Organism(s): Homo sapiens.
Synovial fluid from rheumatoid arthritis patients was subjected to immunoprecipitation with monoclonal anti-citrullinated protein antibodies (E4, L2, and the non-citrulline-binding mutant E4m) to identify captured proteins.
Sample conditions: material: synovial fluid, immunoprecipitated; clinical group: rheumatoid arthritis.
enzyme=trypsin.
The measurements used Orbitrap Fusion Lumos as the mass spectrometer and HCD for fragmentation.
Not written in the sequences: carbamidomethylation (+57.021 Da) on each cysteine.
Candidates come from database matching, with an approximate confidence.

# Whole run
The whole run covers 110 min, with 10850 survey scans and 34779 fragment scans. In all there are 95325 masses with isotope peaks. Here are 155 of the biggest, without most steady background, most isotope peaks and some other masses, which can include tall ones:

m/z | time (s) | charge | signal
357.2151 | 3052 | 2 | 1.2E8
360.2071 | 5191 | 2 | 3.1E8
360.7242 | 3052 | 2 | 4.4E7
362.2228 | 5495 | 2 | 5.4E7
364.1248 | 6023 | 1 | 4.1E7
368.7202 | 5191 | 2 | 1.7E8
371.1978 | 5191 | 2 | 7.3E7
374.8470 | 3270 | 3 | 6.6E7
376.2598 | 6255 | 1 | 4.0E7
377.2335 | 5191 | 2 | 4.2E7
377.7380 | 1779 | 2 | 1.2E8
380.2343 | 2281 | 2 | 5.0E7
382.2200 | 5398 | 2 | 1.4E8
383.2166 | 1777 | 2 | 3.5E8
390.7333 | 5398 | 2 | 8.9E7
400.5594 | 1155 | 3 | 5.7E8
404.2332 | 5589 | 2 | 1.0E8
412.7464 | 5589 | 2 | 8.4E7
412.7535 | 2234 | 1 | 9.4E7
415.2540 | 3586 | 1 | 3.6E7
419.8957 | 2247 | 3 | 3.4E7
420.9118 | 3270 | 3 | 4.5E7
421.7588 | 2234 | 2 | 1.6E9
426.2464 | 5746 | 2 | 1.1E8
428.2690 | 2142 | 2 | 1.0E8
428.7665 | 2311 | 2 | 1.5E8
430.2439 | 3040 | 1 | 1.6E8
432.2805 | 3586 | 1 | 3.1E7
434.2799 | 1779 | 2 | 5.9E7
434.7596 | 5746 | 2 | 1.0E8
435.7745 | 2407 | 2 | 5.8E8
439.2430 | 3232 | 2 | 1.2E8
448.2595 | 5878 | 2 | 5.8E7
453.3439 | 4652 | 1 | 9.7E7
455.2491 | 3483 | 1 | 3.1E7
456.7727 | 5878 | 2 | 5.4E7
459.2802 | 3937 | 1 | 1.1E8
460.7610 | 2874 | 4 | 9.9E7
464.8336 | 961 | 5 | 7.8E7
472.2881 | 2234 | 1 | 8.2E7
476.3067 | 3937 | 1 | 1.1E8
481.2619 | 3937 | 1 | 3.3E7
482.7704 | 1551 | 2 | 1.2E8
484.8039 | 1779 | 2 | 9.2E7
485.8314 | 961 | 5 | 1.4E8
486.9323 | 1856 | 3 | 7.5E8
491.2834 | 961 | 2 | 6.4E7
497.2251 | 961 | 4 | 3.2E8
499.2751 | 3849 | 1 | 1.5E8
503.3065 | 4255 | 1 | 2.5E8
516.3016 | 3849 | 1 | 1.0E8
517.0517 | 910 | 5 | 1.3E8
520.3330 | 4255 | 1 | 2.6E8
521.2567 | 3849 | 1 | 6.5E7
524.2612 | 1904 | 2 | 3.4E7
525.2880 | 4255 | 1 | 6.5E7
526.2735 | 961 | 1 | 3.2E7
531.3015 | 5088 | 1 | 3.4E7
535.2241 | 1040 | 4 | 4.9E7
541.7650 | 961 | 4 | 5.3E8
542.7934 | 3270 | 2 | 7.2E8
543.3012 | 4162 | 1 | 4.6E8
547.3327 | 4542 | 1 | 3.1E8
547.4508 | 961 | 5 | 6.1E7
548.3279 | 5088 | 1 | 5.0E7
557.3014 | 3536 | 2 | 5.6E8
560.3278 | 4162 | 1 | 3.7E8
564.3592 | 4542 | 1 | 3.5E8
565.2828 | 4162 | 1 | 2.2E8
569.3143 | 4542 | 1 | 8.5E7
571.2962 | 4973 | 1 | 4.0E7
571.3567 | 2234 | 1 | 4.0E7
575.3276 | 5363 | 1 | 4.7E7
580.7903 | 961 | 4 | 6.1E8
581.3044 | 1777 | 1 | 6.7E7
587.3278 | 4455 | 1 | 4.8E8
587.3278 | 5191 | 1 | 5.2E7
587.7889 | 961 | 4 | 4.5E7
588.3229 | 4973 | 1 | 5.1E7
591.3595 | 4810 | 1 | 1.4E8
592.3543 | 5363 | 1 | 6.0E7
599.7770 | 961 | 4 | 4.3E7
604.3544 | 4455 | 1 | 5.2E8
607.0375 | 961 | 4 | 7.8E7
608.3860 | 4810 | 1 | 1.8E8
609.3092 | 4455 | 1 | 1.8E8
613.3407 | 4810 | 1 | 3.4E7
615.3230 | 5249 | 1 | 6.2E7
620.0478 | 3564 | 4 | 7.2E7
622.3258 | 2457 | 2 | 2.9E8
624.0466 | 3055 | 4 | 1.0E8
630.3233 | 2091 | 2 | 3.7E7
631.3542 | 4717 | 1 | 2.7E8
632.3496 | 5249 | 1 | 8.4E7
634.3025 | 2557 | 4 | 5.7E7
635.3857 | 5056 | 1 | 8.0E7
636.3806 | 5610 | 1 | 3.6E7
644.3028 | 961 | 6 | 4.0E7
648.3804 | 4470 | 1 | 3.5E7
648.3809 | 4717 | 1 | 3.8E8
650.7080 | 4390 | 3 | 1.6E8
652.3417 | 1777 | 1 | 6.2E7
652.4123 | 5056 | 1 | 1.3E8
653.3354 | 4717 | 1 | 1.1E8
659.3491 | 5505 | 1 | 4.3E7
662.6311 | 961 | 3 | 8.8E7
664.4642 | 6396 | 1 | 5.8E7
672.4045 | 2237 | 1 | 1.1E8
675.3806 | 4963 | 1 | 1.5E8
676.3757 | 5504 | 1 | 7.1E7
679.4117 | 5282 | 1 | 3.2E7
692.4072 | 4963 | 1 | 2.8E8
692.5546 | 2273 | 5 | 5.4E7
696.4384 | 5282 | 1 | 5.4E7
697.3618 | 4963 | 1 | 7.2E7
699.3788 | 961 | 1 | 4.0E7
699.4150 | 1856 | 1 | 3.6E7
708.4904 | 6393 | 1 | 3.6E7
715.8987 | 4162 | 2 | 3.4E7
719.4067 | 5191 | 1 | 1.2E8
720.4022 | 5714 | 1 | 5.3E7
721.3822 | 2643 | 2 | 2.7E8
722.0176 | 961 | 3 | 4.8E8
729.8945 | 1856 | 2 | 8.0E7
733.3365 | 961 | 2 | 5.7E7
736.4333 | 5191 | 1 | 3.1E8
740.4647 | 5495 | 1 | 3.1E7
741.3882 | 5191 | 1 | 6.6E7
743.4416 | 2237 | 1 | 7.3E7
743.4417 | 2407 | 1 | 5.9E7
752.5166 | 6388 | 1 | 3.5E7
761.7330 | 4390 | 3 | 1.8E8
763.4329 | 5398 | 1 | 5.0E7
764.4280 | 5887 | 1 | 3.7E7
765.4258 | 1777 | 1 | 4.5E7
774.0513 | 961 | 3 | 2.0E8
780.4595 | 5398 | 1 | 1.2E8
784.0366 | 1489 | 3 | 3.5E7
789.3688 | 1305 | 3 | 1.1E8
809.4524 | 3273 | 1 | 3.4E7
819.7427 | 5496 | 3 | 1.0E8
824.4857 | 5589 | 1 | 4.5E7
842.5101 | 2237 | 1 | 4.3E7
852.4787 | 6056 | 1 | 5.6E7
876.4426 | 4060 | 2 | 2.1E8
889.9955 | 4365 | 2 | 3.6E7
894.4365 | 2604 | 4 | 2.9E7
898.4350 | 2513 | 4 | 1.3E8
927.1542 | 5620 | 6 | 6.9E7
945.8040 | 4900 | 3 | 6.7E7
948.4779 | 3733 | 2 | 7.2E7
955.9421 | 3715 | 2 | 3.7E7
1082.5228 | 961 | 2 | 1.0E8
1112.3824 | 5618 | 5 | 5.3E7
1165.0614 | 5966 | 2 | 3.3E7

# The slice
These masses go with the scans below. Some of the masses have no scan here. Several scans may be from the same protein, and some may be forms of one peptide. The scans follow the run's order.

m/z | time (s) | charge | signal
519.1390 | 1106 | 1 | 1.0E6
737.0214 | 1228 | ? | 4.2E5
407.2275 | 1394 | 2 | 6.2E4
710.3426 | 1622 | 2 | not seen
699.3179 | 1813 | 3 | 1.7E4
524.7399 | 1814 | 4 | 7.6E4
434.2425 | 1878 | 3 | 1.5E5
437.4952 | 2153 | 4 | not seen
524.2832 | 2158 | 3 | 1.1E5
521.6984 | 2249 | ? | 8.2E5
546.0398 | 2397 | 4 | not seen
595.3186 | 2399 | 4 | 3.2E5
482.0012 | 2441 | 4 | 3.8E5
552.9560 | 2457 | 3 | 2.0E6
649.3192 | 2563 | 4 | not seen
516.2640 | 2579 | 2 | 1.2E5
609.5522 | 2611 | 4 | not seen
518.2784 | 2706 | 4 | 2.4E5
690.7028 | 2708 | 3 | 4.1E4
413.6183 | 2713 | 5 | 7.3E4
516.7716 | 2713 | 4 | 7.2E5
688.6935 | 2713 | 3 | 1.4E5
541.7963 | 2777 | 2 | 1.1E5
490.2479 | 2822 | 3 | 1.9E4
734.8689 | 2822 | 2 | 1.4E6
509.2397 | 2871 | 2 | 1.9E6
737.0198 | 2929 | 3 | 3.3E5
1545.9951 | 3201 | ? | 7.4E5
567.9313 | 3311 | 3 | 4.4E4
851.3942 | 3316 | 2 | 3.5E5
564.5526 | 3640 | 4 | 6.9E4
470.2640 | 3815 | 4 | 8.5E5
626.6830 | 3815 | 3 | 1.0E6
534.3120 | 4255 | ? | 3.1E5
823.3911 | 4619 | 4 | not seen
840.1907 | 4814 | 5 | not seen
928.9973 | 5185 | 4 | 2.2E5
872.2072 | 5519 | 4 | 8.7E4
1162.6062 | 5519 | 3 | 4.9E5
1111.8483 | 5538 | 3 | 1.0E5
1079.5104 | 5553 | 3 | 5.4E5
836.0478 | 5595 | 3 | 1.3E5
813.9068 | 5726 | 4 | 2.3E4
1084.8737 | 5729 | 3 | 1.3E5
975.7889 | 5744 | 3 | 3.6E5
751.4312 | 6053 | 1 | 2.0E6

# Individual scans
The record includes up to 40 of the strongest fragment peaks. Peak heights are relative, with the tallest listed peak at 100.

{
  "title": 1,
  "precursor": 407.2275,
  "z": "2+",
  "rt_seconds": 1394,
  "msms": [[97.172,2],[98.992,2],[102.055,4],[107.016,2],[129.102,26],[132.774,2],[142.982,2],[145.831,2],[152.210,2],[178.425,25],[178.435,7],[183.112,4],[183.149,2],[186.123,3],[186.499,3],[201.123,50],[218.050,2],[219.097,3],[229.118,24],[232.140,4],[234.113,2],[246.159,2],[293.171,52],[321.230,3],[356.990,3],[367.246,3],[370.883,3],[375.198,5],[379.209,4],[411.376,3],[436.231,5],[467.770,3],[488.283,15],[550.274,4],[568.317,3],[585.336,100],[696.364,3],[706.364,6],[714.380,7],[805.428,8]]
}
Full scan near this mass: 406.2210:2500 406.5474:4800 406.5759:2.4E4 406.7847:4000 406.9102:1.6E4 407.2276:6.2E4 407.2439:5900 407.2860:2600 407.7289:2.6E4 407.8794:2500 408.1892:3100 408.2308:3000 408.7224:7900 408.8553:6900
Assignment: VEPLRAE (prob. 99%)
Source protein: Apolipoprotein A-I (APOA1, P02647)
Ion assignments: {"102.055": "imm(E)", "201.123": "a2", "219.097": "y2", "229.118": "b2", "293.171": "y5²⁺", "367.246": "internal-PLR", "375.198": "y3", "488.283": "y4", "585.336": "y5", "696.364": "y6-H2O", "714.380": "y6"}

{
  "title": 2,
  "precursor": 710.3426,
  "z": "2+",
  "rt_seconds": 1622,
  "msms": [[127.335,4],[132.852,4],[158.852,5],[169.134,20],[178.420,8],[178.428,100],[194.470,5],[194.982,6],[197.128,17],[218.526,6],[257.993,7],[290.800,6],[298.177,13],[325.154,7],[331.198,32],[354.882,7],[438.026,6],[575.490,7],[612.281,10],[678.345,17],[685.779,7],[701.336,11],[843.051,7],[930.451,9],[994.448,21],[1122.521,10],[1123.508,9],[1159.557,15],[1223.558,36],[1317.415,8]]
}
Assignment: PVTQGM[Oxidation]ETTQPSK (prob. 75%); something else (prob. 25%)
Ion assignments: {"169.134": "a2", "197.128": "b2", "298.177": "b3", "331.198": "y3", "612.281": "y11²⁺", "678.345": "precursor-CH4SO²⁺", "701.336": "precursor-H2O²⁺", "930.451": "y9-CH4SO", "994.448": "y9", "1122.521": "y10", "1159.557": "y11-CH4SO", "1223.558": "y11"}

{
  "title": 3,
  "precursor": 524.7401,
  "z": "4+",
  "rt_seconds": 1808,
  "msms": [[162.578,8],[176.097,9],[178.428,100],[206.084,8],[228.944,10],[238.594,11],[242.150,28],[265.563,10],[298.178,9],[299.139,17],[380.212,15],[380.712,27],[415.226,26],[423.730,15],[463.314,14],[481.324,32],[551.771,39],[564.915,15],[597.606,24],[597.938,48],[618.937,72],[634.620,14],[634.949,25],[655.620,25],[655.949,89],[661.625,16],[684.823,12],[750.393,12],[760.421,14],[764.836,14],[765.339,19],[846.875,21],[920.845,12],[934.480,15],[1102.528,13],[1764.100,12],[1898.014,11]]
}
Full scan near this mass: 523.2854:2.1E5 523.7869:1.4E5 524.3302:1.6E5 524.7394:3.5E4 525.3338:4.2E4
Assignment: IQYYCHEPYYKM[Oxidation]QTR (prob. 90%)
Source protein: Complement C1r subcomponent (C1R, P00736)
Ion assignments: {"242.150": "b2", "551.771": "y8²⁺", "564.915": "b12³⁺", "618.937": "y13³⁺", "661.625": "y14³⁺", "684.823": "y10²⁺", "764.836": "y11²⁺", "765.339": "y11²⁺ iso1", "846.875": "b12²⁺", "1102.528": "y8"}

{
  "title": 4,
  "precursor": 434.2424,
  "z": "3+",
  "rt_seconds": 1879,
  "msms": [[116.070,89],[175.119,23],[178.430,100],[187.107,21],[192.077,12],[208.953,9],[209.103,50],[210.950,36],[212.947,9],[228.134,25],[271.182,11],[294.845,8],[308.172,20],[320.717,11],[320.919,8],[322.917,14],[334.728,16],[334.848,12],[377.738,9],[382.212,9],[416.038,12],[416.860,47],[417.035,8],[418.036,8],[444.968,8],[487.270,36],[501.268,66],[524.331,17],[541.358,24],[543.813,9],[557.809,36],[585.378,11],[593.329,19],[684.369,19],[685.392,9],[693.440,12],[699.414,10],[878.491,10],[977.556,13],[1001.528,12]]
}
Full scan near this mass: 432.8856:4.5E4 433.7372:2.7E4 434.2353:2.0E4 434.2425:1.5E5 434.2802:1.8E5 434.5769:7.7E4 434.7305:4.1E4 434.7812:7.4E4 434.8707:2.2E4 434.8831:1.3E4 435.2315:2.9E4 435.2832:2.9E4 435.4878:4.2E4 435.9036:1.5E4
Assignment: AHVDALRTHLAP (prob. 99%)
Source protein: Apolipoprotein A-I (APOA1, P02647)
Ion assignments: {"116.070": "y1", "187.107": "y2", "209.103": "b2", "308.172": "b3", "382.212": "b7²⁺", "501.268": "b9²⁺", "557.809": "b10²⁺", "593.329": "b11²⁺", "1001.528": "b9"}

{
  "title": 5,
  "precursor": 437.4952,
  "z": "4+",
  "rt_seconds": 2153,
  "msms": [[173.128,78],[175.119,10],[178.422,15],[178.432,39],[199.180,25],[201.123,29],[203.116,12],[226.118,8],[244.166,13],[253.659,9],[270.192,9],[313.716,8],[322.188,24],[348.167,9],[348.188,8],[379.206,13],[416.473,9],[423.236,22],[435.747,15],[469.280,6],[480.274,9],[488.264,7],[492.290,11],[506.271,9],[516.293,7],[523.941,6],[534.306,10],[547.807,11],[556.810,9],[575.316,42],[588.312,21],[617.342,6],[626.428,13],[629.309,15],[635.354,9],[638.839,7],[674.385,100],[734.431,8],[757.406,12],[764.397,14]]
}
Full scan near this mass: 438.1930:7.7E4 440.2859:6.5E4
Assignment: LRYTTEIIKCPQPK (prob. 99%)
Source protein: Complement C1r subcomponent (C1R, P00736)
Ion assignments: {"244.166": "y2", "270.192": "b2", "379.206": "y6²⁺", "435.747": "y7²⁺", "469.280": "y4", "492.290": "y8²⁺", "516.293": "b4-H2O", "534.306": "b4", "547.807": "y9-H2O²⁺", "556.810": "y9²⁺", "617.342": "b5-H2O", "629.309": "y5", "635.354": "b5", "757.406": "y6", "764.397": "b6"}

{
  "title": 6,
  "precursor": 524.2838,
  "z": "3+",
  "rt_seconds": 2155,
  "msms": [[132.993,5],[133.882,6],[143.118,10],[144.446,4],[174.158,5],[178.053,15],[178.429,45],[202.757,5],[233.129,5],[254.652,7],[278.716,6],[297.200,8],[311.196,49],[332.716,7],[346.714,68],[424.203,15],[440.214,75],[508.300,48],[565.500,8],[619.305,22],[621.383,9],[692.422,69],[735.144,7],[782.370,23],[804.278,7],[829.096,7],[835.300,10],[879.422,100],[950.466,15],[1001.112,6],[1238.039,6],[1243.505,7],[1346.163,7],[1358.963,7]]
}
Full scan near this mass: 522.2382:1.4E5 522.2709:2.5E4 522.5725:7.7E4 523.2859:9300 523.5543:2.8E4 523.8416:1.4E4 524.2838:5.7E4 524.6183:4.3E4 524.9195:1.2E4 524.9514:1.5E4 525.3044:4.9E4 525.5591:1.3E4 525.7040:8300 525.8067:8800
Assignment: LRTHLAPYSDELR (prob. 90%)
Source protein: Apolipoprotein A-I (APOA1, P02647)
Ion assignments: {"254.652": "b4²⁺", "311.196": "b5²⁺", "346.714": "b6²⁺", "440.214": "y7²⁺", "508.300": "b4", "619.305": "y5", "621.383": "b5", "692.422": "b6", "782.370": "y6", "879.422": "y7", "950.466": "y8"}

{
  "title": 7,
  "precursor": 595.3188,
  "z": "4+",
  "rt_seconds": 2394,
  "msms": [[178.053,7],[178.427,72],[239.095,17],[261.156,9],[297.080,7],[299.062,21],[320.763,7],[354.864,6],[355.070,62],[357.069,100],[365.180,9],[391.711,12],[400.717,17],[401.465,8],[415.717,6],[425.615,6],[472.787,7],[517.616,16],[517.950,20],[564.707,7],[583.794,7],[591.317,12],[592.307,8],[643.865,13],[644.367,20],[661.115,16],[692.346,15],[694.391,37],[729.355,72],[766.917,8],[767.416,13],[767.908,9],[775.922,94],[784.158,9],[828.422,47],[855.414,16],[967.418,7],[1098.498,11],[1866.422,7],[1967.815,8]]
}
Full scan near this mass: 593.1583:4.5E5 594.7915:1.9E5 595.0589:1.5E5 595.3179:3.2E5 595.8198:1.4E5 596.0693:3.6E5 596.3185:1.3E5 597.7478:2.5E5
Assignment: LRTEGDGVYTLNDKKQWINK (prob. 90%)
Source protein: Haptoglobin (HP, P00738) (or a close relative)
Ion assignments: {"261.156": "y2", "365.180": "b7²⁺", "472.787": "y7²⁺", "517.616": "y12³⁺", "517.950": "y12³⁺ iso1", "643.865": "y10²⁺", "644.367": "y10²⁺ iso1", "694.391": "y11²⁺", "729.355": "b7", "766.917": "y12-H2O²⁺", "767.416": "y12-H2O²⁺ iso1", "775.922": "y12²⁺", "828.422": "b8"}

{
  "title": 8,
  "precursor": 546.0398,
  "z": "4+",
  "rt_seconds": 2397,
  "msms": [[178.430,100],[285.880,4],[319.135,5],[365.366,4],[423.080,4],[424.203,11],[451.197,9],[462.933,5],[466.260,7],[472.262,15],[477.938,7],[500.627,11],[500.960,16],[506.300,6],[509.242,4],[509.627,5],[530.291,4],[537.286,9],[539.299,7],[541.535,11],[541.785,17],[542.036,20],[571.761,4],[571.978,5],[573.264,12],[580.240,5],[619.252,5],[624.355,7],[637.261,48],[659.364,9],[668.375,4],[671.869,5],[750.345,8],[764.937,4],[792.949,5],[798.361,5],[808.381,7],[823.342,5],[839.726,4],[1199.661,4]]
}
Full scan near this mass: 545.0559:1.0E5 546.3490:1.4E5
Assignment: QKLHELQEKLSPLGEEM[Oxidation]R (prob. 90%)
Source protein: Apolipoprotein A-I (APOA1, P02647)
Ion assignments: {"319.135": "y5²⁺", "424.203": "y7²⁺", "451.197": "y3", "477.938": "b12³⁺", "541.535": "precursor-H2O⁴⁺", "541.785": "precursor-NH3⁴⁺", "542.036": "precursor-NH3⁴⁺ iso1", "573.264": "y5-CH4SO", "580.240": "y4", "619.252": "y5-H2O", "624.355": "b10²⁺", "637.261": "y5", "659.364": "b11-NH3²⁺", "750.345": "y6"}

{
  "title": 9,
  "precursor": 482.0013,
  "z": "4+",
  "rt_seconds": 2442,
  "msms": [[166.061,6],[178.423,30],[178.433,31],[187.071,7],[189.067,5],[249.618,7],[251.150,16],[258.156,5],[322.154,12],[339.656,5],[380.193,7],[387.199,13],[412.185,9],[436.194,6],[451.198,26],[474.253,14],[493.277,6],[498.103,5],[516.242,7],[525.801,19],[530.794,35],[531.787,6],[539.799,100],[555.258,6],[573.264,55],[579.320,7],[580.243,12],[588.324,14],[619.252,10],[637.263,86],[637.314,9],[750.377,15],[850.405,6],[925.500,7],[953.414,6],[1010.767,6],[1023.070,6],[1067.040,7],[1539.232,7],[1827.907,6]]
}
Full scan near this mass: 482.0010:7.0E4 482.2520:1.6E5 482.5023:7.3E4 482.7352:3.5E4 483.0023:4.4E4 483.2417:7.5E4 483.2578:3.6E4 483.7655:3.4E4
Relative to scan 8, this peptide measures about 256.15 Da lighter. Shared peaks include that scan's y3, y4 and y5.
Assignment: LHELQEKLSPLGEEM[Oxidation]R (prob. 99%)
Source protein: Apolipoprotein A-I (APOA1, P02647)
Ion assignments: {"187.071": "internal-GE", "251.150": "b2", "258.156": "y2-CH4SO", "322.154": "y2", "380.193": "b3", "387.199": "y3-CH4SO", "451.198": "y3", "493.277": "b4", "516.242": "y4-CH4SO", "530.794": "b9-H2O²⁺", "539.799": "b9²⁺", "573.264": "y5-CH4SO", "579.320": "b10-H2O²⁺", "580.243": "y4", "588.324": "b10²⁺", "619.252": "y5-H2O", "637.263": "y5", "750.377": "b6"}

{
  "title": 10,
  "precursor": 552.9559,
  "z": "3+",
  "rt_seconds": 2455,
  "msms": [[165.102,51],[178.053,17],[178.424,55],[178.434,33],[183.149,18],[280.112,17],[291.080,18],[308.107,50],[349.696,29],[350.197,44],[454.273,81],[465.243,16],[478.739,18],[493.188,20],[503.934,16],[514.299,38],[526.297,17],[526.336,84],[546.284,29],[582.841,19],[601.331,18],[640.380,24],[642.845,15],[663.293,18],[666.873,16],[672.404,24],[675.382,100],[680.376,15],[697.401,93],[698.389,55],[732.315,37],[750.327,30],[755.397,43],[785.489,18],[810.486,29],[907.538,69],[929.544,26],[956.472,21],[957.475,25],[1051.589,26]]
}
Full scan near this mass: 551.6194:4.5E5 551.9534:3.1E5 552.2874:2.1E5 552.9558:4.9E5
Assignment: FCGQLGSPLGNPPGKK (prob. 99%)
Source protein: Complement C1r subcomponent (C1R, P00736)
Ion assignments: {"280.112": "a2", "308.107": "b2", "454.273": "y9²⁺", "493.188": "b4", "503.934": "y15³⁺", "526.297": "y11²⁺", "526.336": "y5", "582.841": "y12²⁺", "640.380": "y6", "663.293": "b6", "666.873": "y14-NH3²⁺", "675.382": "y14²⁺", "680.376": "y7-NH3", "697.401": "y7", "732.315": "b7-H2O", "750.327": "b7", "755.397": "y15²⁺", "810.486": "y8", "907.538": "y9", "1051.589": "y11"}

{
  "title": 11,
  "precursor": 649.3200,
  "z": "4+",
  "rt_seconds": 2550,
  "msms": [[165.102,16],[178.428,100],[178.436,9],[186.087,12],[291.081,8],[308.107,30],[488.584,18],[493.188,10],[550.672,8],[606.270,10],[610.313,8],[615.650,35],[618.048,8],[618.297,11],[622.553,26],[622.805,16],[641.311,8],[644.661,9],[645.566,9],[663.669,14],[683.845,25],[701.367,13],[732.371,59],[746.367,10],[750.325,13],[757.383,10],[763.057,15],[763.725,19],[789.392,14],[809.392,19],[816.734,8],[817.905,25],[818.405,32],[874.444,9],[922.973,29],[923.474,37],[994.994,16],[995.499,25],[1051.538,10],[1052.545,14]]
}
Against scan 10, the neutral mass is about 937.41 Da heavier. The peaks in common include scan 10's b2, b4 and b7. Shifted by that mass, divided by the ion's charge: scan 10's y9²⁺ to 922.973 (y17²⁺ here), y11²⁺ to 994.994 (y19²⁺ here), y12²⁺ to 1051.538 (y20²⁺ here).
Assignment: FCGQLGSPLGNPPGKKEFM[Oxidation]SQGNK (prob. 90%)
Source protein: Complement C1r subcomponent (C1R, P00736)
Ion assignments: {"186.087": "internal-GQ", "308.107": "b2", "488.584": "y13³⁺", "493.188": "b4", "606.270": "b5", "615.650": "y17³⁺", "644.661": "y18³⁺", "663.669": "y19³⁺", "683.845": "y12²⁺", "701.367": "y20³⁺", "732.371": "y13²⁺", "750.325": "b7", "763.057": "y22³⁺", "789.392": "y14²⁺", "809.392": "y15-NH3²⁺", "817.905": "y15²⁺", "818.405": "y15²⁺ iso1", "874.444": "y16²⁺", "922.973": "y17²⁺", "923.474": "y17²⁺ iso1", "994.994": "y19²⁺", "995.499": "y19²⁺ iso1", "1051.538": "y20²⁺"}

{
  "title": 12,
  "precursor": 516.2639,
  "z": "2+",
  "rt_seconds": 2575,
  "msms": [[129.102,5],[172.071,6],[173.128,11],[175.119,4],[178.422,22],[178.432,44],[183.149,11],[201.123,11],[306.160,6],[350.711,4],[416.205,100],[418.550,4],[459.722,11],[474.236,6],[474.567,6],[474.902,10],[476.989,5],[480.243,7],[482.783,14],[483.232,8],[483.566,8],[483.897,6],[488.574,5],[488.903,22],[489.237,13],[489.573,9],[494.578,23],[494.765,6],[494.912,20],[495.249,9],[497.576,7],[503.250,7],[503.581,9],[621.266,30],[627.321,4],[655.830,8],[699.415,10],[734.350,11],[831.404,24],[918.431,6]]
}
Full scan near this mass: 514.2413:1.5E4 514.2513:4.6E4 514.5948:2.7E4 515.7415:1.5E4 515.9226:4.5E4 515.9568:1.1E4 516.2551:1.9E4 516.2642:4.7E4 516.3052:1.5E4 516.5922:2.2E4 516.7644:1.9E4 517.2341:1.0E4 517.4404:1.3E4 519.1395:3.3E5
Assignment: LSPLGEEMR (prob. 99%)
Source protein: Apolipoprotein A-I (APOA1, P02647)
Ion assignments: {"173.128": "a2", "175.119": "y1", "201.123": "b2", "306.160": "y2", "416.205": "y7²⁺", "459.722": "y8²⁺", "621.266": "y5", "734.350": "y6", "831.404": "y7", "918.431": "y8"}

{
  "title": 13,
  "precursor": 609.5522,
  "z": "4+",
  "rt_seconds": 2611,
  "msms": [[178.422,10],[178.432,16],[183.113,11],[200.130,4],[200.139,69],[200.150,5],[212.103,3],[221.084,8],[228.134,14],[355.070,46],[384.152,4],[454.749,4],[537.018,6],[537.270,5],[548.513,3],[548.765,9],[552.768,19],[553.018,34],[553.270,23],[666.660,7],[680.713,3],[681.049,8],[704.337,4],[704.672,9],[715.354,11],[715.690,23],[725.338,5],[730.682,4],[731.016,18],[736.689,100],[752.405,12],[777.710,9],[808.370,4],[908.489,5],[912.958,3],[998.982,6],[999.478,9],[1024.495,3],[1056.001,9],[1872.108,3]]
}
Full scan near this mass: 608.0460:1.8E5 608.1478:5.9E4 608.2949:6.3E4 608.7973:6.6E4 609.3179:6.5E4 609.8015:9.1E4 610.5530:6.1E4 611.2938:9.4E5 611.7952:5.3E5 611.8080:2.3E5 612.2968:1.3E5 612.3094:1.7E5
Assignment: NLPNGDFRYTTTM[Oxidation]GVNTYKAR (prob. 90%)
Source protein: Complement C1r subcomponent (C1R, P00736)
Ion assignments: {"200.139": "a2", "212.103": "internal-PN", "228.134": "b2", "384.152": "internal-PNGD", "454.749": "y8²⁺", "552.768": "y19⁴⁺", "553.018": "y19⁴⁺ iso1", "553.270": "y19⁴⁺ iso2", "704.337": "y18³⁺", "704.672": "y18³⁺ iso1", "730.682": "b19³⁺", "736.689": "y19³⁺", "752.405": "y6", "908.489": "y8", "912.958": "y15²⁺", "998.982": "y17²⁺", "999.478": "y17²⁺ iso1", "1056.001": "y18²⁺"}

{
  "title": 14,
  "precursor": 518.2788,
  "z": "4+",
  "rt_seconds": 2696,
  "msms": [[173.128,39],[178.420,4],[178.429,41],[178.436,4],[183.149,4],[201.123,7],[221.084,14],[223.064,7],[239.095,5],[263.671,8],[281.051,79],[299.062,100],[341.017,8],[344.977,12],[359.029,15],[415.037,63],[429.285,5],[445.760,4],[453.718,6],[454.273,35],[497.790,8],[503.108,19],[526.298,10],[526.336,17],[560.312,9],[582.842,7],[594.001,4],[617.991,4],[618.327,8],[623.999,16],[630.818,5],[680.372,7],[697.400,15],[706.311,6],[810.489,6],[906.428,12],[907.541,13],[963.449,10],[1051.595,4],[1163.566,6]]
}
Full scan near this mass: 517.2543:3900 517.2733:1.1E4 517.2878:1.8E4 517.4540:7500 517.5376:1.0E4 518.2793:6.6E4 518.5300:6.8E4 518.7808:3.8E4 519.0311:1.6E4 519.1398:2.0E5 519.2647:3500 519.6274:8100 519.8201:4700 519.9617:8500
Compared with scan 10, this peptide measures about 413.24 Da heavier. Recurring here: that scan's y5, y7, y8, y9, y9²⁺, y11, y11²⁺ and y12²⁺. Moved by the same mass: scan 10's b4 to 906.428 (b8 here), b7 to 1163.566 (b11 here).
Assignment: SLGRFCGQLGSPLGNPPGKK (prob. 90%)
Source protein: Complement C1r subcomponent (C1R, P00736)
Ion assignments: {"173.128": "a2", "201.123": "b2", "263.671": "y5²⁺", "429.285": "y4", "445.760": "y9-NH3²⁺", "453.718": "b8²⁺", "454.273": "y9²⁺", "497.790": "y10²⁺", "526.298": "y11²⁺", "526.336": "y5", "582.842": "y12²⁺", "623.999": "y18³⁺", "630.818": "b12²⁺", "680.372": "y7-NH3", "697.400": "y7", "810.489": "y8", "906.428": "b8", "907.541": "y9", "1051.595": "y11", "1163.566": "b11"}

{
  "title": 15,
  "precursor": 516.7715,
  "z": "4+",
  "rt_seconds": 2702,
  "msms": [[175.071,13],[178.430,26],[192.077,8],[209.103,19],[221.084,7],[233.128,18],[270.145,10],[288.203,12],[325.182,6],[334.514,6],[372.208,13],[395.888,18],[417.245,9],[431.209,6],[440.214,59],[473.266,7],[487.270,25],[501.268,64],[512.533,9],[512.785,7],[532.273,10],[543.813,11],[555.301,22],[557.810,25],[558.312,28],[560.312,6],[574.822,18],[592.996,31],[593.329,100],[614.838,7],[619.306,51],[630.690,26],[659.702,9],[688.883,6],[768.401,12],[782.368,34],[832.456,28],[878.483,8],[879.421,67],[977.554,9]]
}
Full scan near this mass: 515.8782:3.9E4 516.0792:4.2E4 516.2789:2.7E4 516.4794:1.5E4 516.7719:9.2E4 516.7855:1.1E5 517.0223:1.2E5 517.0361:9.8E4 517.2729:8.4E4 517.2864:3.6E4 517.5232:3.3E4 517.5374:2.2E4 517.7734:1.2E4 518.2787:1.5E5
Relative to scan 6, the neutral mass is about 493.23 Da heavier. Shared peaks include that scan's y5, y6, y7 and y7²⁺. Moved by the same mass, divided by the ion's charge: that scan's b4²⁺ to 501.268 (b9²⁺ here), b5²⁺ to 557.810 (b10²⁺ here), b6²⁺ to 593.329 (b11²⁺ here).
Assignment: AHVDALRTHLAPYSDELR (prob. 99%)
Source protein: Apolipoprotein A-I (APOA1, P02647)
Ion assignments: {"209.103": "b2", "288.203": "y2", "334.514": "b9³⁺", "372.208": "b10³⁺", "395.888": "b11³⁺", "417.245": "y3", "431.209": "y7-H2O²⁺", "440.214": "y7²⁺", "501.268": "b9²⁺", "532.273": "y4", "557.810": "b10²⁺", "558.312": "b10²⁺ iso1", "593.329": "b11²⁺", "619.306": "y5", "782.368": "y6", "879.421": "y7"}

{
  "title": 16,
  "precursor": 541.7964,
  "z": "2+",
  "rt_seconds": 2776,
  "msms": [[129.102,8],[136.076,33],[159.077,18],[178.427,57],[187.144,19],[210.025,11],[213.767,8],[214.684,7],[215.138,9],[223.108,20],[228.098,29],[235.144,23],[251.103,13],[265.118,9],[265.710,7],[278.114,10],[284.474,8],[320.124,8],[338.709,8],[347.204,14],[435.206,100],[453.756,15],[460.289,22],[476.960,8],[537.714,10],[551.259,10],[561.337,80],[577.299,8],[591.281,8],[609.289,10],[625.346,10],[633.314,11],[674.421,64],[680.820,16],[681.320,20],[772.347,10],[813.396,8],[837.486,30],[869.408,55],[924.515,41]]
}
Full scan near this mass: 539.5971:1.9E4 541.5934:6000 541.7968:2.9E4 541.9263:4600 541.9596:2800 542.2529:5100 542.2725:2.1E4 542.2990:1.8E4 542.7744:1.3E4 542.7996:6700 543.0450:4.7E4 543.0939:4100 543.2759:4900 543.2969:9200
Assignment: ASSYLTLTAR (prob. 99%)
Ion assignments: {"136.076": "imm(Y)", "159.077": "b2", "187.144": "internal-LT-CO", "215.138": "internal-LT", "223.108": "internal-SY-CO", "228.098": "b3-H2O", "251.103": "internal-SY", "347.204": "y3", "453.756": "y8-H2O²⁺", "460.289": "y4", "561.337": "y5", "674.421": "y6", "837.486": "y7", "924.515": "y8"}

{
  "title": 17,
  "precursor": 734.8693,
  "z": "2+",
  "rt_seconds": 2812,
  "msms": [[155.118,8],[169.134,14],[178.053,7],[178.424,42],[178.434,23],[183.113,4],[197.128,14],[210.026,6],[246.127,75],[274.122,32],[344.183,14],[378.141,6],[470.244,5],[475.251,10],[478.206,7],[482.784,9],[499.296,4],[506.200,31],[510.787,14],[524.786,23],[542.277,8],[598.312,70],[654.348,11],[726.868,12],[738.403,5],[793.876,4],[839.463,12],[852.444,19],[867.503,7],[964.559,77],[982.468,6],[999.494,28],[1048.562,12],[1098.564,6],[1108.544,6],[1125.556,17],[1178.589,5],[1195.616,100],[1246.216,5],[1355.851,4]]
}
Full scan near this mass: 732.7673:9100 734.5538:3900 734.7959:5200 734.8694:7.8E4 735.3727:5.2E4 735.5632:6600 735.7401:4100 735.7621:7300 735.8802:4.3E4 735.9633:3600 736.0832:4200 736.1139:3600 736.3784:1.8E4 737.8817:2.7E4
Assignment: CLPVCGKPVNPVE (prob. 99%)
Source protein: Complement C1r subcomponent (C1R, P00736)
Ion assignments: {"169.134": "internal-PV-CO", "197.128": "internal-PV", "246.127": "a2", "274.122": "b2", "344.183": "y3", "470.244": "b4", "542.277": "internal-PVCGK", "598.312": "y11²⁺", "654.348": "y6", "839.463": "y8", "982.468": "y9-NH3", "999.494": "y9", "1098.564": "y10", "1125.556": "b10", "1178.589": "y11-NH3", "1195.616": "y11"}

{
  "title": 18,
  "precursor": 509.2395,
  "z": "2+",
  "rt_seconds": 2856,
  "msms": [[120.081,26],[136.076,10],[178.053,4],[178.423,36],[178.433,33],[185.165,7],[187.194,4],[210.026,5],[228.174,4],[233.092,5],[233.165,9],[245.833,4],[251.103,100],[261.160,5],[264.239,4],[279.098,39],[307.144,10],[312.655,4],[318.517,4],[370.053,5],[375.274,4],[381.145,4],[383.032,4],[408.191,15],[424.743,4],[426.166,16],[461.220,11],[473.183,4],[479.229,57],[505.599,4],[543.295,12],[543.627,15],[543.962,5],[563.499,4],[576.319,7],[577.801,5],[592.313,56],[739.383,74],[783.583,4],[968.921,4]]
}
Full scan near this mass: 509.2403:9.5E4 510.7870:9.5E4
Assignment: DYFIATCK (prob. 99%)
Source protein: Complement C1r subcomponent (C1R, P00736)
Ion assignments: {"120.081": "imm(F)", "136.076": "imm(Y)", "233.165": "internal-FI-CO", "251.103": "a2", "261.160": "internal-FI", "279.098": "b2", "307.144": "y2", "408.191": "y3", "426.166": "b3", "461.220": "y4-H2O", "479.229": "y4", "592.313": "y5", "739.383": "y6"}

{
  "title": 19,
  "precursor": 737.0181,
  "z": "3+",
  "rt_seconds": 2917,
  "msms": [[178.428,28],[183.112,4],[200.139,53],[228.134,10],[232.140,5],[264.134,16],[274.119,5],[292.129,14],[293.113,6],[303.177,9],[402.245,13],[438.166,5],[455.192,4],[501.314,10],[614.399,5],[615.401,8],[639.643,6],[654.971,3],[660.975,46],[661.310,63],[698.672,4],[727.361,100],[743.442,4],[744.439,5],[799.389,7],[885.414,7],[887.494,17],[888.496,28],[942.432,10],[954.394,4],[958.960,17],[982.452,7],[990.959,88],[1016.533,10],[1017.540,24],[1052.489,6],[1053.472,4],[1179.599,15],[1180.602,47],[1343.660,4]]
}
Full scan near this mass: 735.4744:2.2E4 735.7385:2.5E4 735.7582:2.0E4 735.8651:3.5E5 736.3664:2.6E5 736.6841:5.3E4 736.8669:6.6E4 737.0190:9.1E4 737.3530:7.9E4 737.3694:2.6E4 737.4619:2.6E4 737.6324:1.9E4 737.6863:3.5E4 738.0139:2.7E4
Assignment: NLPNGDFRYTTTM[Oxidation]GVNTYK as its M+1 isotope (prob. 60%); something else (prob. 40%)
Source protein: Complement C1r subcomponent (C1R, P00736), if the peptide is right
Ion assignments: {"200.139": "a2", "228.134": "b2", "660.975": "y17³⁺", "661.310": "y17³⁺ iso1", "698.672": "y18³⁺", "799.389": "y13²⁺", "885.414": "y15²⁺", "942.432": "y16²⁺", "958.960": "y17-CH4SO²⁺", "982.452": "y17-NH3²⁺", "990.959": "y17²⁺"}

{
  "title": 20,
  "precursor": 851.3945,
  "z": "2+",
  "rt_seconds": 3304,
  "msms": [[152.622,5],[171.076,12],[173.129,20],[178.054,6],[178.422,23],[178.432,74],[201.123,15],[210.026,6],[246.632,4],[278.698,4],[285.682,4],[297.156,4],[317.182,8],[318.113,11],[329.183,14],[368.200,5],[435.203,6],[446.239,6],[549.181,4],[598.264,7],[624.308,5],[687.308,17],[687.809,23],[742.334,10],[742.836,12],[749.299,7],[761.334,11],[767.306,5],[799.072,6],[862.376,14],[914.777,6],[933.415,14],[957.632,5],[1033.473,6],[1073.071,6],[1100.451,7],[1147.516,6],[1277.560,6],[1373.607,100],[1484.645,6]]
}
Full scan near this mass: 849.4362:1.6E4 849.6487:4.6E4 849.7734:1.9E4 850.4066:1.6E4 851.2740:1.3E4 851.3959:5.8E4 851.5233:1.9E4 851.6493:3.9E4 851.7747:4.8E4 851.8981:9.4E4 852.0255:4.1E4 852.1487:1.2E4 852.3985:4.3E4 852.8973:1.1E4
Assignment: SLQPEDVATYYCQK (prob. 99%)
Source protein: Immunoglobulin kappa variable 1-27 (IGKV1-27, A0A075B6S5)
Ion assignments: {"173.129": "a2", "201.123": "b2", "329.183": "b3", "435.203": "y3", "598.264": "y4", "687.308": "y11²⁺", "687.809": "y11²⁺ iso1", "742.334": "y12-H2O²⁺", "742.836": "y12-H2O²⁺ iso1", "761.334": "y5", "862.376": "y6", "933.415": "y7", "1147.516": "y9", "1373.607": "y11", "1484.645": "y12-NH3"}

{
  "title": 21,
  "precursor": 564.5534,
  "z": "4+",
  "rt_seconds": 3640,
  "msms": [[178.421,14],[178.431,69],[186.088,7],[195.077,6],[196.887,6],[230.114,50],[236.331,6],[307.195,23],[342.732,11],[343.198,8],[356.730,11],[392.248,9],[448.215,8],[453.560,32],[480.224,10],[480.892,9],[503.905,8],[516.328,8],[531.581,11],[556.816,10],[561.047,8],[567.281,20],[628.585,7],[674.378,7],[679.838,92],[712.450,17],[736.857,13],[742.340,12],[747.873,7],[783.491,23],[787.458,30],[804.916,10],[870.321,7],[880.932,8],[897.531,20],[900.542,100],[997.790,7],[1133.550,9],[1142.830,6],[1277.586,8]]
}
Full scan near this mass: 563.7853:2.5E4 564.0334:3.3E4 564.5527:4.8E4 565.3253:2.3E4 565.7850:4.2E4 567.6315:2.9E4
Assignment: FVRLPVANPQACENWLRGK (prob. 90%)
Source protein: Complement C1r subcomponent (C1R, P00736)
Ion assignments: {"307.195": "b5²⁺", "356.730": "b6²⁺", "392.248": "b7²⁺", "453.560": "y11³⁺", "516.328": "b4", "567.281": "y9²⁺", "679.838": "y11²⁺", "712.450": "b6", "736.857": "y12²⁺", "783.491": "b7", "897.531": "b8", "1133.550": "y9"}

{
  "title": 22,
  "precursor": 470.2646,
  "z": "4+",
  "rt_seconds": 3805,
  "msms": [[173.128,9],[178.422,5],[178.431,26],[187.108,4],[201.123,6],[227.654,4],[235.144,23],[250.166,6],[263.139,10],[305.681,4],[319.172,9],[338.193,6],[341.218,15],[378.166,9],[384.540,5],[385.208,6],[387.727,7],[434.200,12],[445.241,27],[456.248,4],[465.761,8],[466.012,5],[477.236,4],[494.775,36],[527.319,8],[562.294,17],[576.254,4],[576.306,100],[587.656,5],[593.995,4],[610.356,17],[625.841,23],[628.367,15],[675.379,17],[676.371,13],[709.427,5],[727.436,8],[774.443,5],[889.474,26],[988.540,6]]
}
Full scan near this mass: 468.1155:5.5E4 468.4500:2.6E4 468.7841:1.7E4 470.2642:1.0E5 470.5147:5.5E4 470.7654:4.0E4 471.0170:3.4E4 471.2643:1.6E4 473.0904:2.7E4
Assignment: VKDLATVYVDVLKDSGR (prob. 99%)
Source protein: Apolipoprotein A-I (APOA1, P02647)
Ion assignments: {"173.128": "internal-TV-CO", "201.123": "internal-TV", "235.144": "internal-VY-CO", "263.139": "internal-VY", "305.681": "b6-H2O²⁺", "319.172": "y3", "338.193": "y6²⁺", "378.166": "internal-YVD", "384.540": "y10³⁺", "387.727": "y7²⁺", "434.200": "y4", "445.241": "y8²⁺", "465.761": "precursor-H2O⁴⁺", "466.012": "precursor-NH3⁴⁺", "477.236": "internal-VYVD", "494.775": "y9²⁺", "527.319": "b5", "562.294": "y5", "576.306": "y10²⁺", "610.356": "b6-H2O", "625.841": "y11²⁺", "628.367": "b6", "675.379": "y6", "676.371": "y12²⁺", "709.427": "b7-H2O", "727.436": "b7", "774.443": "y7", "889.474": "y8", "988.540": "y9"}

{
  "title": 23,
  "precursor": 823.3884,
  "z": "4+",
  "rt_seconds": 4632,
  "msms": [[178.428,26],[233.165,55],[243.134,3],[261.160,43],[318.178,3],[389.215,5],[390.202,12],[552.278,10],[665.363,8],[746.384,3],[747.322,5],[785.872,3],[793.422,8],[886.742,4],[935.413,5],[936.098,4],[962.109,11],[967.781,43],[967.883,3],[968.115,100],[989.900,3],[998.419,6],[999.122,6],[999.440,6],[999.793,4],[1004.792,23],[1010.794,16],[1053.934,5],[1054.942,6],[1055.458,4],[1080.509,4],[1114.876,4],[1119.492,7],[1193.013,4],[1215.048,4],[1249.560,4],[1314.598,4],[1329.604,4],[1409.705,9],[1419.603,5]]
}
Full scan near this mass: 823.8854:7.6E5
Assignment: FLEPFDIDDHQQVHCPYDQLQIYANGK (prob. 90%)
Source protein: Complement C1r subcomponent (C1R, P00736)
Ion assignments: {"233.165": "a2", "243.134": "internal-LE", "261.160": "b2", "318.178": "y3", "389.215": "y4", "390.202": "b3", "552.278": "y5", "665.363": "y6", "793.422": "y7", "967.781": "y24³⁺", "968.115": "b23³⁺", "1010.794": "y25³⁺", "1193.013": "b19²⁺", "1215.048": "y20²⁺", "1249.560": "b20²⁺", "1409.705": "y12"}

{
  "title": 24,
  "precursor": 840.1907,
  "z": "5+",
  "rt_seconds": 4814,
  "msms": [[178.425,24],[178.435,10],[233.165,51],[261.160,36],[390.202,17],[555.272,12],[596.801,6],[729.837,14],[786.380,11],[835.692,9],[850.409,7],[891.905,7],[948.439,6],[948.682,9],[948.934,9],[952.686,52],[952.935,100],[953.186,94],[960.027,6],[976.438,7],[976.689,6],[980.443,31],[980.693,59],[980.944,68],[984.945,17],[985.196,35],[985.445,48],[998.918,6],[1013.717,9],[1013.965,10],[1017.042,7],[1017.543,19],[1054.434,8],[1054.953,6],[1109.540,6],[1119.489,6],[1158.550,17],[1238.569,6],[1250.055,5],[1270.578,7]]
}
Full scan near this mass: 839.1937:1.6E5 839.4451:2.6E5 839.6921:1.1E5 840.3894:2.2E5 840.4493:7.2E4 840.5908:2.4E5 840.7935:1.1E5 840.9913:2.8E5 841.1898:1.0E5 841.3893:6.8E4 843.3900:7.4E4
Assignment: FLEPFDIDDHQQVHCPYDQLQIYAN[Deamidated]GKNIGEFCGK (prob. 55%); something else (prob. 45%)
Source protein: Complement C1r subcomponent (C1R, P00736), if the peptide is right
Ion assignments: {"233.165": "a2", "261.160": "b2", "390.202": "b3", "555.272": "y10²⁺", "729.837": "y13²⁺", "786.380": "y14²⁺", "850.409": "y15²⁺", "980.944": "b16-H2O²⁺", "1109.540": "y10", "1158.550": "y20²⁺", "1238.569": "y21²⁺"}

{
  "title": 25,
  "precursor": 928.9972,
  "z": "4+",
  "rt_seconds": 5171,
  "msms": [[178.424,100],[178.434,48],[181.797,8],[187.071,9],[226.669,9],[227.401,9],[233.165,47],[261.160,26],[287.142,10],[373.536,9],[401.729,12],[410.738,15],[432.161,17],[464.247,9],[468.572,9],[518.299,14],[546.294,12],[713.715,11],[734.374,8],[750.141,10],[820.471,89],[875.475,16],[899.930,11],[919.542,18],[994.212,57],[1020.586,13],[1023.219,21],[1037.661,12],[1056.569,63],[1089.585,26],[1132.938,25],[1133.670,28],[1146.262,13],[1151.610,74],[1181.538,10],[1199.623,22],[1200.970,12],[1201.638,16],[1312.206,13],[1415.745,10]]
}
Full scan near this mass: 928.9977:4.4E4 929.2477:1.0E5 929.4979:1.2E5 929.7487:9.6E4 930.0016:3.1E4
Assignment: LFGEVTSPLFPKPYPNNFETTTVITVPTGYRVK (prob. 90%)
Source protein: Complement C1r subcomponent (C1R, P00736)
Ion assignments: {"187.071": "internal-GE", "233.165": "a2", "261.160": "b2", "401.729": "y7-H2O²⁺", "410.738": "y7²⁺", "518.299": "a5", "546.294": "b5", "734.374": "b7", "820.471": "y7", "919.542": "y8", "1020.586": "y9", "1056.569": "y28³⁺", "1089.585": "y29³⁺", "1133.670": "y10", "1151.610": "y31³⁺"}

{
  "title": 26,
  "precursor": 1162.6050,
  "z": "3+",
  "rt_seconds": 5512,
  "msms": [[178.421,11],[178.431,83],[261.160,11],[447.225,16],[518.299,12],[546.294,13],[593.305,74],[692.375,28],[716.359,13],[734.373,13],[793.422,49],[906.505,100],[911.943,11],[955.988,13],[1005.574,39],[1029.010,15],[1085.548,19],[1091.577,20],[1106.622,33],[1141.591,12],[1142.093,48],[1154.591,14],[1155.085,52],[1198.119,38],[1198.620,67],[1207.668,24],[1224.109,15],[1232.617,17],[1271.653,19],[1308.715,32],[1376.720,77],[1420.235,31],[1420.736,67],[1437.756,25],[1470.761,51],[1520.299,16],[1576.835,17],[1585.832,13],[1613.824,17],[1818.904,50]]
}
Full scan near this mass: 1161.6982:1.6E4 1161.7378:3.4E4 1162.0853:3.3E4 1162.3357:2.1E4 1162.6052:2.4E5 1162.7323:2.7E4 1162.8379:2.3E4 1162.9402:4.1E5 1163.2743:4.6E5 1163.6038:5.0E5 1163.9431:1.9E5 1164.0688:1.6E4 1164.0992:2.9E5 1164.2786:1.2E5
Relative to scan 25, this peptide measures about 227.17 Da lighter. The peaks in common include that scan's b2, b5 and b7. Moved by the same mass: that scan's y7 to 593.305 (y5 here), y8 to 692.375 (y6 here), y9 to 793.422 (y7 here), y10 to 906.505 (y8 here).
Assignment: LFGEVTSPLFPKPYPNNFETTTVITVPTGYR (prob. 99%)
Source protein: Complement C1r subcomponent (C1R, P00736)
Ion assignments: {"261.160": "b2", "447.225": "b4", "518.299": "a5", "546.294": "b5", "593.305": "y5", "692.375": "y6", "716.359": "b7-H2O", "734.373": "b7", "793.422": "y7", "906.505": "y8", "1005.574": "y9", "1085.548": "y19²⁺", "1091.577": "b10", "1106.622": "y10", "1198.119": "y21²⁺", "1198.620": "y21²⁺ iso1", "1207.668": "y11", "1232.617": "b22-NH3²⁺", "1271.653": "y22²⁺", "1308.715": "y12", "1376.720": "y24²⁺", "1420.235": "y25²⁺", "1420.736": "y13-NH3", "1437.756": "y13", "1470.761": "y26²⁺", "1520.299": "y27²⁺", "1576.835": "b14"}

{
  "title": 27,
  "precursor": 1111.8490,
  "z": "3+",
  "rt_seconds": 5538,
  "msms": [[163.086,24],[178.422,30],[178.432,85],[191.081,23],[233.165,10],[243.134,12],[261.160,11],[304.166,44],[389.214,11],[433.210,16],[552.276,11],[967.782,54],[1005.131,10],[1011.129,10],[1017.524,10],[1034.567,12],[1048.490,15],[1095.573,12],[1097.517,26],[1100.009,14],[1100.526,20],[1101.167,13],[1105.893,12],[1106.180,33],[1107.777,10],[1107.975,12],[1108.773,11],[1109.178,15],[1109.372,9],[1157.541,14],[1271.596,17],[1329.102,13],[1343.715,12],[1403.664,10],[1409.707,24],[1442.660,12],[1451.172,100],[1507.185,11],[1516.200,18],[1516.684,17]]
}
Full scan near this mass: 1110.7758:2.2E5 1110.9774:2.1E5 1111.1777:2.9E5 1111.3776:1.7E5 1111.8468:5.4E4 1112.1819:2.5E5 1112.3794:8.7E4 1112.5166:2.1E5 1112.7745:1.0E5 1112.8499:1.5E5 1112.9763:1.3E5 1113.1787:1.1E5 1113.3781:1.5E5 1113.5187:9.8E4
Assignment: [Carbamyl]-FLEPFDIDDHQQVHCPYDQLQIYANGK (prob. 40%); something else (prob. 60%)
Source protein: Complement C1r subcomponent (C1R, P00736), if the peptide is right
Ion assignments: {"163.086": "a1", "191.081": "b1", "243.134": "internal-LE", "304.166": "b2", "389.214": "y4", "433.210": "b3", "552.276": "y5", "967.782": "y24³⁺", "1034.567": "y9", "1048.490": "y26³⁺", "1106.180": "precursor-NH3³⁺", "1157.541": "y19²⁺", "1271.596": "y21²⁺", "1329.102": "y22²⁺", "1409.707": "y12", "1442.660": "y24-NH3²⁺", "1451.172": "y24²⁺", "1507.185": "y25-NH3²⁺"}

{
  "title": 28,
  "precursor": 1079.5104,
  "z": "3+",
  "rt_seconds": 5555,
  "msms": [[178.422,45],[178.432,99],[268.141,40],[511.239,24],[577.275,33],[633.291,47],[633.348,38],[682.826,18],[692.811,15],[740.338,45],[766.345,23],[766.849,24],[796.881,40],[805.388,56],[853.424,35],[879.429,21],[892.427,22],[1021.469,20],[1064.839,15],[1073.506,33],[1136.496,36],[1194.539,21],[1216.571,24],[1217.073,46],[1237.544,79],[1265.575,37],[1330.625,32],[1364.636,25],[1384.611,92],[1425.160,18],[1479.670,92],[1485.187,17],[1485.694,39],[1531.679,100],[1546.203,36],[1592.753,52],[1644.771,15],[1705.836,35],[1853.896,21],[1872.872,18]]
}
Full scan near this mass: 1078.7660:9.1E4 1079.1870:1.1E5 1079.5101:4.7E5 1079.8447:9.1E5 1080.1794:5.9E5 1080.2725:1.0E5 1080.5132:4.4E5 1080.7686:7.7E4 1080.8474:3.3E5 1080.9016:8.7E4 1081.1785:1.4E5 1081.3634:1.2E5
Assignment: [Gln->pyro-Glu]-QRPPDLDTSSNAVDLLFFTDESGDSRGWK (prob. 99%)
Source protein: Complement C1r subcomponent (C1R, P00736)
Ion assignments: {"268.141": "b2", "511.239": "y9²⁺", "577.275": "b5", "633.291": "b12²⁺", "633.348": "y5", "682.826": "b13²⁺", "692.811": "y12²⁺", "740.338": "b14²⁺", "766.345": "y13²⁺", "766.849": "y13²⁺ iso1", "796.881": "b15²⁺", "805.388": "b7", "853.424": "b16²⁺", "879.429": "y15²⁺", "892.427": "y8", "1021.469": "y9", "1073.506": "precursor-H2O³⁺", "1136.496": "y10", "1194.539": "b11", "1216.571": "b22²⁺", "1217.073": "b22²⁺ iso1", "1237.544": "y11", "1265.575": "b12", "1330.625": "y24²⁺", "1364.636": "b13", "1384.611": "y12", "1479.670": "b14", "1485.187": "y27²⁺", "1485.694": "y27²⁺ iso1", "1531.679": "y13", "1592.753": "b15", "1644.771": "y14", "1705.836": "b16", "1872.872": "y16"}

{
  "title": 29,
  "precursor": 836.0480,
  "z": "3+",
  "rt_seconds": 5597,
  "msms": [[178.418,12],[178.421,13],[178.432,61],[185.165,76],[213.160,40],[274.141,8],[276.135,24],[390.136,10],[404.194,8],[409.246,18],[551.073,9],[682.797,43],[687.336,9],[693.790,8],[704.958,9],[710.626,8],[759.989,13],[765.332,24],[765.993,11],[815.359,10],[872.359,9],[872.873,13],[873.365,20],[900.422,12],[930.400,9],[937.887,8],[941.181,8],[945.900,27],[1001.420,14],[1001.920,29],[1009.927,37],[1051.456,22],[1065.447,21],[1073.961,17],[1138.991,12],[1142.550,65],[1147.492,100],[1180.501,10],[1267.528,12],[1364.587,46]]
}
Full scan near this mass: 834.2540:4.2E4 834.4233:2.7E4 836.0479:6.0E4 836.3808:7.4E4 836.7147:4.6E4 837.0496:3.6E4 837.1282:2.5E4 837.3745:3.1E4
Assignment: LVFQQFDLEPSEGCFYDYVK with a sodium ion in place of a proton (+21.982 Da) (unlocalised) (prob. 90%)
Source protein: Complement C1r subcomponent (C1R, P00736)
Ion assignments: {"185.165": "a2", "213.160": "b2", "276.135": "internal-FQ", "404.194": "internal-FQQ", "409.246": "y3", "682.797": "y11²⁺", "687.336": "y5", "765.332": "y18³⁺", "872.359": "y14²⁺", "900.422": "b7", "945.900": "y15²⁺", "1001.420": "y16-NH3²⁺", "1001.920": "y16-NH3²⁺ iso1", "1009.927": "y16²⁺", "1051.456": "y8", "1065.447": "y17-NH3²⁺", "1073.961": "y17²⁺", "1142.550": "b9", "1147.492": "y18²⁺", "1180.501": "y9", "1267.528": "y10", "1364.587": "y11"}

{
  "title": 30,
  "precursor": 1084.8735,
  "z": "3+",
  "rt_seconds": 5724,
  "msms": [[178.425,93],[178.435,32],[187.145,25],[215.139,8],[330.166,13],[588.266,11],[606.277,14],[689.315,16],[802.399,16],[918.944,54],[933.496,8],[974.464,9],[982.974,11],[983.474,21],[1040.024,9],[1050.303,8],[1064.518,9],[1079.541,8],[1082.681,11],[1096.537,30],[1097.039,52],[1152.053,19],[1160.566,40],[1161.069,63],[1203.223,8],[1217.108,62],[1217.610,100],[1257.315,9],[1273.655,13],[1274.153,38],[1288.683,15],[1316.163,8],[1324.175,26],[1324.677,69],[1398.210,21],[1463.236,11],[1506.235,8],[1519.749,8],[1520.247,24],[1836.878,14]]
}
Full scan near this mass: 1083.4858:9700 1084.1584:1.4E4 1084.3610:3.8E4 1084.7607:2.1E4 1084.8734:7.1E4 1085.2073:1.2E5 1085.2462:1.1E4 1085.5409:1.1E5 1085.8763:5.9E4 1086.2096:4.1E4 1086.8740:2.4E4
Assignment: TLDEFTIIQNLQPQYQFRDYFIATCK (prob. 90%)
Source protein: Complement C1r subcomponent (C1R, P00736)
Ion assignments: {"187.145": "a2", "215.139": "b2", "330.166": "b3", "588.266": "b5-H2O", "606.277": "b5", "689.315": "b6-H2O", "802.399": "b7-H2O", "918.944": "y14²⁺", "933.496": "b8", "974.464": "y15-NH3²⁺", "982.974": "y15²⁺", "983.474": "y15²⁺ iso1", "1096.537": "y17²⁺", "1097.039": "y17²⁺ iso1", "1152.053": "y18-NH3²⁺", "1160.566": "y18²⁺", "1161.069": "y18²⁺ iso1", "1217.108": "y19²⁺", "1217.610": "y19²⁺ iso1", "1273.655": "y20²⁺", "1274.153": "y20²⁺ iso1", "1288.683": "b11", "1324.175": "y21²⁺", "1324.677": "y21²⁺ iso1", "1519.749": "y24²⁺", "1520.247": "y24²⁺ iso1", "1836.878": "y14"}

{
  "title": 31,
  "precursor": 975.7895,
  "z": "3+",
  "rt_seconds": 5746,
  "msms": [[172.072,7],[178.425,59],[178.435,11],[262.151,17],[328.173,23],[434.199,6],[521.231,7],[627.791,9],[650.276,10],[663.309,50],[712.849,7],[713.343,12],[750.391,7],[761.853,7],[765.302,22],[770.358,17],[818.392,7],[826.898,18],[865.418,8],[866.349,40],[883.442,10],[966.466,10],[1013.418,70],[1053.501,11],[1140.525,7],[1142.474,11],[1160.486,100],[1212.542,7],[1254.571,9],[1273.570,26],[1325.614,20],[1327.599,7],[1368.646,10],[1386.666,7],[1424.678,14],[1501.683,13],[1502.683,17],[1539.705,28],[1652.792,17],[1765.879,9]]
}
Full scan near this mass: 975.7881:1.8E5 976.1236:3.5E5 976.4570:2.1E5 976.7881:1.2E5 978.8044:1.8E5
Assignment: [Carbamyl]-QRPPDLDTSSNAVDLLFFTDESGDSR (prob. 85%); something else (prob. 15%)
Source protein: Complement C1r subcomponent (C1R, P00736)
Ion assignments: {"172.072": "b1", "262.151": "y2", "328.173": "b2", "434.199": "y4", "521.231": "y5", "627.791": "b11²⁺", "650.276": "y6", "663.309": "b12²⁺", "712.849": "b13²⁺", "750.391": "b6", "765.302": "y7", "770.358": "b14²⁺", "818.392": "b15-NH3²⁺", "826.898": "b15²⁺", "865.418": "b7", "866.349": "y8", "883.442": "b16²⁺", "966.466": "b8", "1013.418": "y9", "1053.501": "b9", "1140.525": "b10", "1142.474": "y10-H2O", "1160.486": "y10", "1254.571": "b11", "1273.570": "y11", "1325.614": "b12", "1368.646": "y12-H2O", "1386.666": "y12", "1424.678": "b13", "1501.683": "y13", "1502.683": "y13 iso1", "1539.705": "b14", "1652.792": "b15", "1765.879": "b16"}

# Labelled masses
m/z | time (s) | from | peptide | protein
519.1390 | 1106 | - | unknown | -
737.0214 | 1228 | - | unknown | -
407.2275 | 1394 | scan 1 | VEPLRAE | APOA1
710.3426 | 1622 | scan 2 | PVTQGM[Oxidation]ETTQPSK (uncertain) | -
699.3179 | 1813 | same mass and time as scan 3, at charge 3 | IQYYCHEPYYKM[Oxidation]QTR | C1R
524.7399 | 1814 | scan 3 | IQYYCHEPYYKM[Oxidation]QTR | C1R
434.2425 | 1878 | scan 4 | AHVDALRTHLAP | APOA1
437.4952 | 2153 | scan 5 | LRYTTEIIKCPQPK | C1R
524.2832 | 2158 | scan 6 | LRTHLAPYSDELR | APOA1
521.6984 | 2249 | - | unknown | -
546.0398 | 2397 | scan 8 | QKLHELQEKLSPLGEEM[Oxidation]R | APOA1
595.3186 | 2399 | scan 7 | LRTEGDGVYTLNDKKQWINK | HP (or a close relative)
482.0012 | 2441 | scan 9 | LHELQEKLSPLGEEM[Oxidation]R | APOA1
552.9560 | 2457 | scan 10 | FCGQLGSPLGNPPGKK | C1R
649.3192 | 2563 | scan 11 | FCGQLGSPLGNPPGKKEFM[Oxidation]SQGNK | C1R
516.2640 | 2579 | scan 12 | LSPLGEEMR | APOA1
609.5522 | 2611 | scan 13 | NLPNGDFRYTTTM[Oxidation]GVNTYKAR | C1R
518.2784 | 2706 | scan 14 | SLGRFCGQLGSPLGNPPGKK | C1R
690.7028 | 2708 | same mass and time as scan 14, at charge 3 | SLGRFCGQLGSPLGNPPGKK | C1R
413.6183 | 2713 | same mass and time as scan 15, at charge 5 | AHVDALRTHLAPYSDELR | APOA1
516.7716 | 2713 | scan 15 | AHVDALRTHLAPYSDELR | APOA1
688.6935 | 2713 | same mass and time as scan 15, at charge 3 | AHVDALRTHLAPYSDELR | APOA1
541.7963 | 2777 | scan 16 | ASSYLTLTAR | -
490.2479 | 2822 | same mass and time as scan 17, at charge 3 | CLPVCGKPVNPVE | C1R
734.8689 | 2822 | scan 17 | CLPVCGKPVNPVE | C1R
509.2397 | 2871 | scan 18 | DYFIATCK | C1R
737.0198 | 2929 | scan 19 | NLPNGDFRYTTTM[Oxidation]GVNTYK as its M+1 isotope (uncertain) | C1R, if the peptide is right
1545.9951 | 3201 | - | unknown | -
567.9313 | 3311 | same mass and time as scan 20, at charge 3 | SLQPEDVATYYCQK | IGKV1-27
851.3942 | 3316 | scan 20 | SLQPEDVATYYCQK | IGKV1-27
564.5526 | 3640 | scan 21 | FVRLPVANPQACENWLRGK | C1R
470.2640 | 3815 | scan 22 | VKDLATVYVDVLKDSGR | APOA1
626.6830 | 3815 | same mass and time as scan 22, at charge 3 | VKDLATVYVDVLKDSGR | APOA1
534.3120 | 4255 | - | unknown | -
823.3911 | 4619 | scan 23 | FLEPFDIDDHQQVHCPYDQLQIYANGK | C1R
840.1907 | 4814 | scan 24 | FLEPFDIDDHQQVHCPYDQLQIYAN[Deamidated]GKNIGEFCGK (uncertain) | C1R, if the peptide is right
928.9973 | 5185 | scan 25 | LFGEVTSPLFPKPYPNNFETTTVITVPTGYRVK | C1R
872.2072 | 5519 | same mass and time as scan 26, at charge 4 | LFGEVTSPLFPKPYPNNFETTTVITVPTGYR | C1R
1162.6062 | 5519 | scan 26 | LFGEVTSPLFPKPYPNNFETTTVITVPTGYR | C1R
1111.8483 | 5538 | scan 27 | [Carbamyl]-FLEPFDIDDHQQVHCPYDQLQIYANGK (only a guess) | C1R, if the peptide is right
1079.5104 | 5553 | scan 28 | [Gln->pyro-Glu]-QRPPDLDTSSNAVDLLFFTDESGDSRGWK | C1R
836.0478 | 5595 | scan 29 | LVFQQFDLEPSEGCFYDYVK + a sodium ion in place of a proton (+21.982 Da) (site open) | C1R
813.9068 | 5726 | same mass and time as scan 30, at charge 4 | TLDEFTIIQNLQPQYQFRDYFIATCK | C1R
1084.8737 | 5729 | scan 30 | TLDEFTIIQNLQPQYQFRDYFIATCK | C1R
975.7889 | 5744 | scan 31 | [Carbamyl]-QRPPDLDTSSNAVDLLFFTDESGDSR | C1R
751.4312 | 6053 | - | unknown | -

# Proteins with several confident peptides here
- Scans 1, 4, 6, 8, 9, 12, 15 and 22: 8 peptides of Apolipoprotein A-I (APOA1, P02647). These scans cover residues 35-51, 143-149, 156-173 and 178-195 of its 267 residues.
- Scans 3, 5, 10, 11, 13, 14, 17, 18, 21, 23, 25, 26, 28, 29, 30 and 31: 16 peptides of Complement C1r subcomponent (C1R, P00736). These scans cover residues 25-77, 84-111, 236-262, 271-339, 381-416, 447-459 and 609-627 of its 705 residues. Scans 19, 24 and 27 may belong here too.